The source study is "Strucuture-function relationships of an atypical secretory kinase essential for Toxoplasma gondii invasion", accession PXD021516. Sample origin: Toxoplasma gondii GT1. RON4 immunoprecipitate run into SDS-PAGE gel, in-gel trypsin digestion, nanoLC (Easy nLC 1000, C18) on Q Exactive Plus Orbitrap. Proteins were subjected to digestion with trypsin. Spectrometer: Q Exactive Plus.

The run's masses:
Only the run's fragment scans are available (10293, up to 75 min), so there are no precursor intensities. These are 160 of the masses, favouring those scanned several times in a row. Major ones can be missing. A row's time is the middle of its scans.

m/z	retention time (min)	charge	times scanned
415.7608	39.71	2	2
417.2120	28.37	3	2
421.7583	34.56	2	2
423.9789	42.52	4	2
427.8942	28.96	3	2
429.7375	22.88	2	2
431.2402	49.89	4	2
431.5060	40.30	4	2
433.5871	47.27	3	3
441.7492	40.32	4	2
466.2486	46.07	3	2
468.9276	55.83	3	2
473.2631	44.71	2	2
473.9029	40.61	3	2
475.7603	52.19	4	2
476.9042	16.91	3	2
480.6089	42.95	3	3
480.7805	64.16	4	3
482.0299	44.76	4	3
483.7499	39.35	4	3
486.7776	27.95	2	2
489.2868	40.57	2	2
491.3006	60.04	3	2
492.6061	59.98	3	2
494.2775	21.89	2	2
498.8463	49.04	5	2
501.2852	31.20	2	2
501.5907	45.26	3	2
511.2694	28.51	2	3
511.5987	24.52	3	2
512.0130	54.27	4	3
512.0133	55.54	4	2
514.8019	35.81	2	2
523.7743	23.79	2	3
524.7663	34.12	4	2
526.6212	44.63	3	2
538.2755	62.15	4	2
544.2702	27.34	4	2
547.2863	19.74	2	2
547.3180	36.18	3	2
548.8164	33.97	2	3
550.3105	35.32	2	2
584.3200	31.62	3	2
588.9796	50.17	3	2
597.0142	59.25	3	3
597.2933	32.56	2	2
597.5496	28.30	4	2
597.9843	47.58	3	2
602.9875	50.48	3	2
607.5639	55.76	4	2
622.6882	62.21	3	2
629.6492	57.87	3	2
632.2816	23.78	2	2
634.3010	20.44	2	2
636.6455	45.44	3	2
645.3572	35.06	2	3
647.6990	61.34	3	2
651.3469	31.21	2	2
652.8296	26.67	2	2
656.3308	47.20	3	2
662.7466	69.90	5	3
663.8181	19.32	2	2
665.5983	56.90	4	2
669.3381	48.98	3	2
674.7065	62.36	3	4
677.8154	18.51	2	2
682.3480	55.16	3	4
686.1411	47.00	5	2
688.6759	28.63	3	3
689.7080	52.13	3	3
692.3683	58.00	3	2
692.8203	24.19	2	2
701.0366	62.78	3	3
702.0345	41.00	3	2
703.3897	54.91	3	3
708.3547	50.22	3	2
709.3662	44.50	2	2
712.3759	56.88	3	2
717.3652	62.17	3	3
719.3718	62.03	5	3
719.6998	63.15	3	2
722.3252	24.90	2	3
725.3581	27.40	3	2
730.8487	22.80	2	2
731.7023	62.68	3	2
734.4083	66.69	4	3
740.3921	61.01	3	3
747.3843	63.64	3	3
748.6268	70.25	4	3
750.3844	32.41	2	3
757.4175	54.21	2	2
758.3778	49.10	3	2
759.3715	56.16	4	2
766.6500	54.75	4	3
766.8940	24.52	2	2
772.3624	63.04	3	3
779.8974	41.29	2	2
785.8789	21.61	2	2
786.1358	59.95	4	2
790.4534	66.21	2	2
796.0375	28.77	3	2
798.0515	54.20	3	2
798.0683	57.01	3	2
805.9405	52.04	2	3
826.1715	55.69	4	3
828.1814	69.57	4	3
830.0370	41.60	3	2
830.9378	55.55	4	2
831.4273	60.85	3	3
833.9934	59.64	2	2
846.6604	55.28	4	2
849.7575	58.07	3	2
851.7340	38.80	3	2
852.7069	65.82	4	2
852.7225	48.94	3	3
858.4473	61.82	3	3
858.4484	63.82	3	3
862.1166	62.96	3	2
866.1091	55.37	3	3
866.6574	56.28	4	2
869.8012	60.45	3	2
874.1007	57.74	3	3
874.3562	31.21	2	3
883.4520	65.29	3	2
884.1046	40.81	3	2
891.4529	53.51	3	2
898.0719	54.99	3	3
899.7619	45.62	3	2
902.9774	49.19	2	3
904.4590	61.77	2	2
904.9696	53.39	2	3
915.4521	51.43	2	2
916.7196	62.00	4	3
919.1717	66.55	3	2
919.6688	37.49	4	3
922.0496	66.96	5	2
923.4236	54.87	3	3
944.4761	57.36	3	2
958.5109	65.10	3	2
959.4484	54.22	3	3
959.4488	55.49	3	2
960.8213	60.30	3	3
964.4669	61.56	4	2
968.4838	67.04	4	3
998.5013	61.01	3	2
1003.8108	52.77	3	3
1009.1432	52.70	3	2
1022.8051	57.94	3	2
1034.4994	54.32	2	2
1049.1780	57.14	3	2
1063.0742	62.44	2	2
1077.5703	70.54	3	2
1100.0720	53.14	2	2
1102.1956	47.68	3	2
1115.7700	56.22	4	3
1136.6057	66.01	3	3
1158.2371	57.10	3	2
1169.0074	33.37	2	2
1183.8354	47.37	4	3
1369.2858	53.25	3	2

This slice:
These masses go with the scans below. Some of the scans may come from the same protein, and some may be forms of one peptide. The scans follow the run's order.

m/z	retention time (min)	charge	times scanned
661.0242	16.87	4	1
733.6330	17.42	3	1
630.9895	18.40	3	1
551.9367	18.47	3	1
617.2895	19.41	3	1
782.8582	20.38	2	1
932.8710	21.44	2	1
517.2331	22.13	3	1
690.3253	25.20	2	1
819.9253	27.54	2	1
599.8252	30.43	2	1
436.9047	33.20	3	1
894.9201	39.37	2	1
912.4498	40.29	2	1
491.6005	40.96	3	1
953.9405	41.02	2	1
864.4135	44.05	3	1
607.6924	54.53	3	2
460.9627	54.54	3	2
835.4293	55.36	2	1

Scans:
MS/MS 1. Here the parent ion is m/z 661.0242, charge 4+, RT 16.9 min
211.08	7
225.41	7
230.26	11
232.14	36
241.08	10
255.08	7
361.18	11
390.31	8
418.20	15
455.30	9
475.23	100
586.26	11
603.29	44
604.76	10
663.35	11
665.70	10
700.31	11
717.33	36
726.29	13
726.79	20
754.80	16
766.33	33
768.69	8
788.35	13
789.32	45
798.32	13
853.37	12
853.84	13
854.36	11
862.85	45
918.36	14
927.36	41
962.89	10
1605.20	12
Identified fragments: 232.14 y2, 361.18 y3, 418.20 y4, 475.23 y5, 586.26 y6-17, 603.29 y6, 700.31 y7-17, 717.33 y7, 726.29 b14^2, 726.79 b14^2 M+1, 754.80 b15^2, 766.33 b8, 788.35 y8, 789.32 b16-18^2, 798.32 b16^2, 853.37 b9, 853.84 b17-18^2, 862.85 b17^2, 918.36 b18-18^2, 927.36 b18^2, 962.89 b19^2
Best candidate: GGGDRDAHSPQEEDGSEEANQGGEGR
ID confidence: 99%
Next best: none

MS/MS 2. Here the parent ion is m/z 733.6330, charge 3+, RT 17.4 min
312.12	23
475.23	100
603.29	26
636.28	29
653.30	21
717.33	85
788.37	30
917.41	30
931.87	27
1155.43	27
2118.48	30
Against scan 1, this peptide measures about 442.19 Da lighter. Shared peaks include scan 1's y5, y6, y7 and y8.
Identified fragments: 475.23 y5, 603.29 y6, 636.28 b6, 717.33 y7, 788.37 y8, 917.41 y9
Best candidate: DAHSPQEEDGSEEANQGGEGR
ID confidence: 90%
Next best: none

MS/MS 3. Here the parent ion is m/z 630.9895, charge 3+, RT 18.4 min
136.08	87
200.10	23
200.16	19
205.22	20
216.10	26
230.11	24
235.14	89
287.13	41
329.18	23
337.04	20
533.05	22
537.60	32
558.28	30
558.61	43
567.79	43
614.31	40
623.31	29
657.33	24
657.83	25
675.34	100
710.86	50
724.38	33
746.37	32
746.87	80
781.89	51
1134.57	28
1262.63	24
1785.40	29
Identified fragments: 230.11 int AAS, 287.13 int SQA, 329.18 b3, 567.79 y11^2, 623.31 y12-17^2, 675.34 y13^2, 710.86 y14^2, 724.38 y7, 746.37 y15^2, 781.89 y16^2, 1134.57 y11, 1262.63 y12
Best candidate: ISQAAASQGPQQHAAAQAR
ID confidence: 90%
Next best: none

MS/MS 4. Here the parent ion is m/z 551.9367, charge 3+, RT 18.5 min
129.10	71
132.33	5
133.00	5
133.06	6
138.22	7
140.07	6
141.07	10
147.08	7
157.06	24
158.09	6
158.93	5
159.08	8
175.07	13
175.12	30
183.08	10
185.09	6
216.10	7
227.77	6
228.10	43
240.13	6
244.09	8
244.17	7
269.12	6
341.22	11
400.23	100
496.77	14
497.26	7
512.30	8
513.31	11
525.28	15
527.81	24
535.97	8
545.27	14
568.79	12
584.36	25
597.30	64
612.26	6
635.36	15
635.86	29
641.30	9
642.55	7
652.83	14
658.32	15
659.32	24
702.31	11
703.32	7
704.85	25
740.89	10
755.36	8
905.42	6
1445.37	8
Identified fragments: 141.07 int SA-18, 147.08 a2, 157.06 b2-18, 158.09 y1-17, 159.08 int SA, 175.07 b2, 175.12 y1, 185.09 int PS, 216.10 int SQ, 228.10 b3-18, 400.23 y3, 496.77 y9^2, 513.31 y4, 525.28 y10^2, 568.79 y11^2, 584.36 y5, 597.30 y12^2, 652.83 y13-17^2, 704.85 y14^2
Best candidate: SSASQGSGPSSHAIPQR
ID confidence: 99%
Next best: none

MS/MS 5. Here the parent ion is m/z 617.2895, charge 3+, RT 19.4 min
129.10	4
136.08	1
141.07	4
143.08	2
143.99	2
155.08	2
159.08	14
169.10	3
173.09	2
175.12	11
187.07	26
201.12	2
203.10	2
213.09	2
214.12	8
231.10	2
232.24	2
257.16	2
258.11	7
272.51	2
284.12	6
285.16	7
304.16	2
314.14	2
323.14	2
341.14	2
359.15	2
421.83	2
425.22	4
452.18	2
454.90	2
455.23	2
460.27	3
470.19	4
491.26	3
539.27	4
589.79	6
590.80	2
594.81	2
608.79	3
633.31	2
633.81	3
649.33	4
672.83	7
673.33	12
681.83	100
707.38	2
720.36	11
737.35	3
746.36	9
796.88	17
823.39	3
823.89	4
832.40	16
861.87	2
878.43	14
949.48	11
Identified fragments: 155.08 int AT-18, 159.08 a2, 173.09 int AT, 175.12 y1, 187.07 b2, 203.10 int TT, 213.09 int TE-18, 231.10 int TE, 258.11 b3, 304.16 y2, 314.14 int EPS, 341.14 b4-18, 359.15 b4, 460.27 y3, 470.19 b5-18, 539.27 y10^2, 589.79 y11^2, 672.83 y13-18^2, 673.33 y13-17^2, 681.83 y13^2, 737.35 y14-18^2, 746.36 y14^2, 796.88 y15^2, 823.39 y16-18^2, 823.89 y16-18^2 M+1, 832.40 y16^2
Best candidate: GEATEPSTGTTSGVDRER
ID confidence: 99%
Next best: none

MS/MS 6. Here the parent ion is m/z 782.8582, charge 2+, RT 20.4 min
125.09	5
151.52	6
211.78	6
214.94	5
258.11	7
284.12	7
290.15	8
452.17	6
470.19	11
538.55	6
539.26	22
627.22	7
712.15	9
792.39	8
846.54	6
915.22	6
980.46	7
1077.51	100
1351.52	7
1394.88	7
Identified fragments: 258.11 b3, 290.15 y2, 470.19 b5-18, 539.26 y11^2, 792.39 y8, 980.46 y10, 1077.51 y11
Best candidate: GEATEPSTGTTSGVDR
ID confidence: 90%
Next best: none

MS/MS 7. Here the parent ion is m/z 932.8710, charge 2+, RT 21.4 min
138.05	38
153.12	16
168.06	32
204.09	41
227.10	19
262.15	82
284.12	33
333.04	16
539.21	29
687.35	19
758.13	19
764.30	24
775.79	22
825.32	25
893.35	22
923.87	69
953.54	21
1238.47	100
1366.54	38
Identified fragments: 227.10 int PE, 262.15 y2, 284.12 int GPE, 539.21 b6-17, 764.30 y6, 825.32 y15^2, 893.35 y7, 923.87 p-18^2, 1238.47 y10, 1366.54 y12
Best candidate: QSGPEGASEEEEEEDSR
ID confidence: 90%
Next best: none

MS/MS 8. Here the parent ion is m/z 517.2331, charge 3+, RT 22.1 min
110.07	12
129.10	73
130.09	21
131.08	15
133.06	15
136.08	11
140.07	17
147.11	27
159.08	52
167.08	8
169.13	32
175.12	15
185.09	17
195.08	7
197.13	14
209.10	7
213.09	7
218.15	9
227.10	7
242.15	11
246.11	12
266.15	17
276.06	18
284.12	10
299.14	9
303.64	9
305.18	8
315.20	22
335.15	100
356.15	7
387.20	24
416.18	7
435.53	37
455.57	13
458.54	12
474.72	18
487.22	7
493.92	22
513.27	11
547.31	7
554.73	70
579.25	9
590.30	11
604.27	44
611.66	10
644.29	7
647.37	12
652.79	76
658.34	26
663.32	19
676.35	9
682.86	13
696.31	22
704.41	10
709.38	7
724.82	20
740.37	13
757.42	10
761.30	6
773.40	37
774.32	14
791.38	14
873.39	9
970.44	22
Identified fragments: 131.08 a2, 159.08 b2, 175.12 y1, 246.11 b3, 303.64 y4^2, 335.15 y2, 435.53 y11^3, 474.72 y8^2, 554.73 y9^2, 604.27 y10^2, 644.29 y11-17^2, 652.79 y11^2, 696.31 y12^2, 724.82 y13^2, 761.30 y6-17
Best candidate: TGSPVC[Carbamidomethyl]AVGDRDC[Carbamidomethyl]R
ID confidence: 99%
Next best: none

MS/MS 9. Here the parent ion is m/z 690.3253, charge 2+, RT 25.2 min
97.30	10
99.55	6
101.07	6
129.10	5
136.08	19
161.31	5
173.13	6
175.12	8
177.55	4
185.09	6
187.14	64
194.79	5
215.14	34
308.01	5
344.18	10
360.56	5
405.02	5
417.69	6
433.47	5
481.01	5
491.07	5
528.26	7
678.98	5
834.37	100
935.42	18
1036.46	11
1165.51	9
Identified fragments: 175.12 y1, 185.09 int PS, 187.14 a2, 215.14 b2, 344.18 b3, 417.69 y7^2, 528.26 b5-18, 834.37 y7, 935.42 y8, 1036.46 y9, 1165.51 y10
Best candidate: TLETTPSSEVC[Carbamidomethyl]R
ID confidence: 90%
Next best: none

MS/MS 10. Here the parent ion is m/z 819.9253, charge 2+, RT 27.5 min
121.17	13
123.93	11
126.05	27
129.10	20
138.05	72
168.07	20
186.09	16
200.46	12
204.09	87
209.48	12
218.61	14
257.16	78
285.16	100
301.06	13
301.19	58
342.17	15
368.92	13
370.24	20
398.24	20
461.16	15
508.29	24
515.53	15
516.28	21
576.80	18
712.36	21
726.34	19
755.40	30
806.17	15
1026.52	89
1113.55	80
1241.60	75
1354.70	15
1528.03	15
Identified fragments: 129.10 y1-18, 186.09 b3, 257.16 a4, 285.16 b4, 301.19 y3, 370.24 a5, 398.24 b5, 508.29 b7-18, 516.28 y6, 755.40 y9, 1026.52 y12, 1113.55 y13, 1241.60 y15, 1354.70 y16
Best candidate: GAGVIGASPSSPAASGAPGK
ID confidence: 90%
Next best: none

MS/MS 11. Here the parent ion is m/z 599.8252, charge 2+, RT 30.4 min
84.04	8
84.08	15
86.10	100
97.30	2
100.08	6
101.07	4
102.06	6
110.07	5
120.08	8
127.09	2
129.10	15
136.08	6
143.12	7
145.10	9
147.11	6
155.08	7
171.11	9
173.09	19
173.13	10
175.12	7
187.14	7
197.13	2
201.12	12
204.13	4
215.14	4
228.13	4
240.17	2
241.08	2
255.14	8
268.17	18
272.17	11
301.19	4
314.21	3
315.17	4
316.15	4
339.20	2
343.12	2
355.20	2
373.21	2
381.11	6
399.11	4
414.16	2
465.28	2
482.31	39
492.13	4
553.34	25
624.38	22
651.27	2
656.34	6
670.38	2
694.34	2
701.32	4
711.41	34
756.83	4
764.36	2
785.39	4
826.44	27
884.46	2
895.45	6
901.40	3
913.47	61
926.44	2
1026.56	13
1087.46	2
Identified fragments: 86.10 imm(L/I), 145.10 a2, 155.08 b2-18, 173.09 b2, 173.13 int IS-28, 175.12 y1, 187.14 int TI-28, 197.13 int TI-18, 201.12 int IS, 215.14 int TI, 255.14 y2-17, 268.17 b3-18, 272.17 y2, 316.15 int ISD, 355.20 b4-18, 373.21 b4, 465.28 y4-17, 482.31 y4, 553.34 y5, 624.38 y6, 711.41 y7, 826.44 y8, 895.45 y9-18, 913.47 y9, 1026.56 y10
Best candidate: ATISDSAAPLPR
ID confidence: 99%
Next best: none

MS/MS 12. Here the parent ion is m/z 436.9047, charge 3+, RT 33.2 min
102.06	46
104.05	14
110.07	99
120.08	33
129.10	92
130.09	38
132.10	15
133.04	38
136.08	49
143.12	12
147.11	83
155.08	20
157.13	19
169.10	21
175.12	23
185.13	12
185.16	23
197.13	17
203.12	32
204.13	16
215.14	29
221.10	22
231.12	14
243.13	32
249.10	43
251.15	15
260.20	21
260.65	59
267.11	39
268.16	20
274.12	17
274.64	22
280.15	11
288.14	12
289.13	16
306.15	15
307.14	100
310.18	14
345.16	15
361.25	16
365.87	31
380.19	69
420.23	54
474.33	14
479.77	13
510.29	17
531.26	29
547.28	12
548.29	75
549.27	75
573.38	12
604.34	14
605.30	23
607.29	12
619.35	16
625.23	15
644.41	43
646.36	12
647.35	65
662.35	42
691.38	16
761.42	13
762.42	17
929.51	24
Identified fragments: 102.06 imm(E), 110.07 imm(H), 129.10 y1-18, 130.09 y1-17, 133.04 imm(C(cam)), 147.11 y1, 169.10 int PA, 215.14 a2, 243.13 b2, 249.10 int EH-18, 267.11 int EH, 268.16 int PAV, 274.12 int IC[Carbamidomethyl], 274.64 b5^2, 289.13 y2-18, 306.15 int HPA, 307.14 y2, 380.19 b3, 420.23 y3, 510.29 int PAVLE, 531.26 y4-18, 548.29 b5, 549.27 y4, 619.35 a6, 647.35 b6, 662.35 y5, 761.42 y6, 929.51 y8
Best candidate: IEHPAVLEIC[Carbamidomethyl]K
ID confidence: 99%
Next best: none

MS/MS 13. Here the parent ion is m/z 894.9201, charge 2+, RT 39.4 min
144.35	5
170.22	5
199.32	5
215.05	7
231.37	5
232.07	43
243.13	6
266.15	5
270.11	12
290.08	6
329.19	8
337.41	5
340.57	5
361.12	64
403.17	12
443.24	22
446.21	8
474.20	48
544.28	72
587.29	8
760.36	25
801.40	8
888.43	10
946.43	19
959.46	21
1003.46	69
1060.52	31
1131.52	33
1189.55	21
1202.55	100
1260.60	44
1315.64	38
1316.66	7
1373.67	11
Identified fragments: 232.07 b2, 243.13 int EL, 290.08 int C[Carbamidomethyl]E, 361.12 b3, 403.17 int C[Carbamidomethyl]EL, 446.21 a4, 474.20 b4, 544.28 y5, 587.29 b5, 760.36 y7, 946.43 y8, 1003.46 y9, 1131.52 y10, 1202.55 y11, 1315.64 y12
Best candidate: AC[Carbamidomethyl]ELIAQGWSEPQGSR
ID confidence: 99%
Next best: none
Likely also present: GTGAQLAETASTAWGGPGR (2+, m/z 894.44): 443.24 y5, 801.40 y8, 888.43 y9, 1060.52 y11, 1189.55 y12, 1260.60 y13

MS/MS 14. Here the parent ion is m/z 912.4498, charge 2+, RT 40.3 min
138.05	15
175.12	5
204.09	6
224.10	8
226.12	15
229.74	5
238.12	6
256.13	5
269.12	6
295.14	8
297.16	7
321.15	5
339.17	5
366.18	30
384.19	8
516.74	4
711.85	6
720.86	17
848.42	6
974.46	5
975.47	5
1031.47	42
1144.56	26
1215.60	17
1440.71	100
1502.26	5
Identified fragments: 175.12 y1, 226.12 b3, 238.12 int PSA-18, 256.13 int PSA, 295.14 b4-18, 297.16 int APQ, 366.18 b5-18, 384.19 b5, 711.85 y13-18^2, 720.86 y13^2, 848.42 y16^2, 974.46 y8, 1031.47 y9, 1144.56 y10, 1215.60 y11, 1440.71 y13
Best candidate: AGPSAPQALGSYEYGSLR
ID confidence: 90%
Next best: none

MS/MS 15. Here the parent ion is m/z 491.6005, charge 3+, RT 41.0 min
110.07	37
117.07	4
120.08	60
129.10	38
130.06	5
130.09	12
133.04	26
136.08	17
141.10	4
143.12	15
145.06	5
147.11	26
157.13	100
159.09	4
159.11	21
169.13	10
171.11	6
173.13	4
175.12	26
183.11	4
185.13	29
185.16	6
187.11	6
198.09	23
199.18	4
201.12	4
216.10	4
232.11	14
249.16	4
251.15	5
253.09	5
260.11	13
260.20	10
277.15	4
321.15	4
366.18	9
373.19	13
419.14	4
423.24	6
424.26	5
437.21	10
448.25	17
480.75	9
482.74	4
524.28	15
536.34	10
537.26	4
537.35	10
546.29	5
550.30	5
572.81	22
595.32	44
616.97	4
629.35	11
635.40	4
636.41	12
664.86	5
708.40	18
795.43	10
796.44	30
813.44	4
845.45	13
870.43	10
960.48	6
Identified fragments: 110.07 imm(H), 117.07 a2, 136.08 imm(Y), 145.06 b2, 175.12 y1, 198.09 b3-18, 216.10 b3, 321.15 y2-17, 366.18 int LDH, 423.24 y7^2, 480.75 y8^2, 524.28 y4, 572.81 y10^2, 595.32 y5, 629.35 y11^2, 664.86 y12^2, 708.40 y6, 845.45 y7, 960.48 y8
Best candidate: GSALALDHIASVYR
ID confidence: 99%
Next best: none

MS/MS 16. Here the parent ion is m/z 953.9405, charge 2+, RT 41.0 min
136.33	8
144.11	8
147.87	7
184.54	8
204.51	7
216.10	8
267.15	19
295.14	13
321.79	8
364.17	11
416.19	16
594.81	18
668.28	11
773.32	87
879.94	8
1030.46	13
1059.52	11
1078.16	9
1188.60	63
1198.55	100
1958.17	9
Identified fragments: 216.10 int SAG, 267.15 a2, 295.14 b2, 364.17 b3-18, 668.28 int PNMSTH, 773.32 y7, 1030.46 y10, 1198.55 y12
Best candidate: FFSAGAQPAGSLPNMSTHS
ID confidence: 60%
Next best: none

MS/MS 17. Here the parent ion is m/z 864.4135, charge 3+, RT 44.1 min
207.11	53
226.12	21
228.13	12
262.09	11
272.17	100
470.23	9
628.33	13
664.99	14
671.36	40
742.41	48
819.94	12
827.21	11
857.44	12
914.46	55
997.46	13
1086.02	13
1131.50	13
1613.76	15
Identified fragments: 207.11 a2, 226.12 int PQ, 228.13 int GGL, 742.41 y7, 857.44 y8, 914.46 y9, 1086.02 y22^2, 1613.76 y16
Best candidate: SFWGGLSDKPSASEDLGDAPQEGIK
ID confidence: 90%
Next best: none

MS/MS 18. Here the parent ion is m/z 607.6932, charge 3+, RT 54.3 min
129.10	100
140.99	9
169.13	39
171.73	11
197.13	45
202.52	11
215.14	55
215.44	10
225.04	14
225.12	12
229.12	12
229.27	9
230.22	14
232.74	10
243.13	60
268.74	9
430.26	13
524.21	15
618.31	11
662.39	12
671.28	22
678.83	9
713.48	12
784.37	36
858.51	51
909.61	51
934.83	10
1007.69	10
Identified fragments: 129.10 y1-18, 524.21 b4, 671.28 b5, 713.48 y6, 784.37 b6, 909.61 y8
Best candidate: HEEQFLKPVLVQILK
ID confidence: 90%
Next best: none

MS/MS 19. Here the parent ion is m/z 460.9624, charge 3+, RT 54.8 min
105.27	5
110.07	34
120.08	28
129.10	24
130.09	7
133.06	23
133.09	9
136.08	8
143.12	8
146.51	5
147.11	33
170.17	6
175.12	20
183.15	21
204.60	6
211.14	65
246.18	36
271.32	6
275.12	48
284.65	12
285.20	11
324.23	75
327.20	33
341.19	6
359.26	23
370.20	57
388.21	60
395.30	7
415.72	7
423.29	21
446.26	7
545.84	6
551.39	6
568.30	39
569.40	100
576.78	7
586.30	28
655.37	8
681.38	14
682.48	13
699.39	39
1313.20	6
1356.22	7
Identified fragments: 110.07 imm(H), 129.10 y1-18, 130.09 y1-17, 147.11 y1, 183.15 int LP-28, 211.14 int LP, 246.18 y2, 275.12 b2, 284.65 b5-18^2, 285.20 y5^2, 324.23 int LLP, 341.19 b6-18^2, 359.26 y3, 370.20 b3-18, 388.21 b3, 423.29 int PLLV, 446.26 b8-18^2, 568.30 b5-18, 569.40 y5, 586.30 b5, 681.38 b6-18, 682.48 y6, 699.39 b6
Best candidate: HHLPTLLPLLVK
ID confidence: 99%
Next best: none

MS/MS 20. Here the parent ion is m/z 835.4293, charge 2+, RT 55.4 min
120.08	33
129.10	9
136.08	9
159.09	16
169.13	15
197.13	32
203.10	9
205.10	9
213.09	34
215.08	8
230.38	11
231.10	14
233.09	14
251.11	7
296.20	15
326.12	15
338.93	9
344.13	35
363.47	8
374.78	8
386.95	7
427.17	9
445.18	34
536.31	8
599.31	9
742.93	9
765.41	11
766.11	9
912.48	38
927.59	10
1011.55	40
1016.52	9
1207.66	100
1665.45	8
Identified fragments: 120.08 imm(F), 129.10 y1-18, 169.13 int PV-28, 197.13 int PV, 203.10 a2, 205.10 int TM-28, 213.09 b2-18, 215.08 int TM-18, 231.10 b2, 233.09 int TM, 296.20 int PVV, 344.13 b3-18, 445.18 b4-18, 536.31 y4, 765.41 y6, 912.48 y7, 1011.55 y8, 1207.66 y10
Best candidate: ETMTPVVFTQFLEK
ID confidence: 90%
Next best: none

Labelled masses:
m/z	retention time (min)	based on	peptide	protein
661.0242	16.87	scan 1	GGGDRDAHSPQEEDGSEEANQGGEGR	Aminotransferase, class V superfamily protein (S7UGI2)
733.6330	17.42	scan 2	DAHSPQEEDGSEEANQGGEGR	Aminotransferase, class V superfamily protein (S7UGI2)
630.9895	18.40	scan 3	ISQAAASQGPQQHAAAQAR	RNA pseudouridine synthase superfamily protein (S7UIG4)
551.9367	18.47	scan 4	SSASQGSGPSSHAIPQR	NOT2 / NOT3 / NOT5 family protein (S7UZ75)
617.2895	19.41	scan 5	GEATEPSTGTTSGVDRER	NOT2 / NOT3 / NOT5 family protein (S7UZ75)
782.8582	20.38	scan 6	GEATEPSTGTTSGVDR	NOT2 / NOT3 / NOT5 family protein (S7UZ75)
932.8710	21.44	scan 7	QSGPEGASEEEEEEDSR	HEAT repeat-containing protein (S7UM02)
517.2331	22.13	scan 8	TGSPVC[Carbamidomethyl]AVGDRDC[Carbamidomethyl]R	Transmembrane protein (S7UVX0)
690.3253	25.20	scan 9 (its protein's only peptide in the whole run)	TLETTPSSEVC[Carbamidomethyl]R	Putative oxidoreductase (S7W9P9) (rests on one peptide)
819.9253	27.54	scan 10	GAGVIGASPSSPAASGAPGK	RNA pseudouridine synthase superfamily protein (S7UIG4)
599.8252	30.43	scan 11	ATISDSAAPLPR	Aminotransferase, class V superfamily protein (S7UGI2)
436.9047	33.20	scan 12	IEHPAVLEIC[Carbamidomethyl]K	Aminotransferase, class V superfamily protein (S7UGI2)
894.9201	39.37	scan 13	AC[Carbamidomethyl]ELIAQGWSEPQGSR	Aminotransferase, class V superfamily protein (S7UGI2)
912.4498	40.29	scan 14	AGPSAPQALGSYEYGSLR	Transmembrane protein (S7WA73)
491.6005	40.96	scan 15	GSALALDHIASVYR	HEAT repeat-containing protein (S7UM02)
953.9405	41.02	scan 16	FFSAGAQPAGSLPNMSTHS (uncertain)	HEAT repeat-containing protein (S7UM02), if the peptide is right
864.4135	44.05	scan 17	SFWGGLSDKPSASEDLGDAPQEGIK	Transmembrane protein (S7WA73)
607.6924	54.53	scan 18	HEEQFLKPVLVQILK	HEAT repeat-containing protein (S7UM02)
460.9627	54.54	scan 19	HHLPTLLPLLVK	HEAT repeat-containing protein (S7UM02)
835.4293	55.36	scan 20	ETMTPVVFTQFLEK	Transmembrane protein (S7UVX0)

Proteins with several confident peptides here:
- Scans 1, 2, 11, 12 and 13: 5 peptides of Aminotransferase, class V superfamily protein (TGGT1_300120, S7UGI2). These scans cover residues 297-307, 451-478 and 506-531 of its 847 residues.
- Scans 3 and 10: 2 peptides of RNA pseudouridine synthase superfamily protein (TGGT1_306660, S7UIG4). These scans cover residues 4594-4613 and 5567-5585 of its 6535 residues.
- Scans 4, 5 and 6: 3 peptides of NOT2 / NOT3 / NOT5 family protein (TGGT1_257150, S7UZ75). These scans cover residues 28-44 and 67-84 of its 499 residues.
- Scans 7, 15, 18 and 19: 4 peptides of HEAT repeat-containing protein (TGGT1_216590, S7UM02). These scans cover residues 397-408, 446-462, 474-487 and 568-582 of its 1010 residues. Scan 16 may belong here too.
- Scans 8 and 20: 2 peptides of Transmembrane protein (TGGT1_203600, S7UVX0). These scans cover residues 194-207 and 382-395 of its 439 residues.
- Scans 14 and 17: 2 peptides of Transmembrane protein (TGGT1_218240, S7WA73). These scans cover residues 878-895 and 965-989 of its 1249 residues.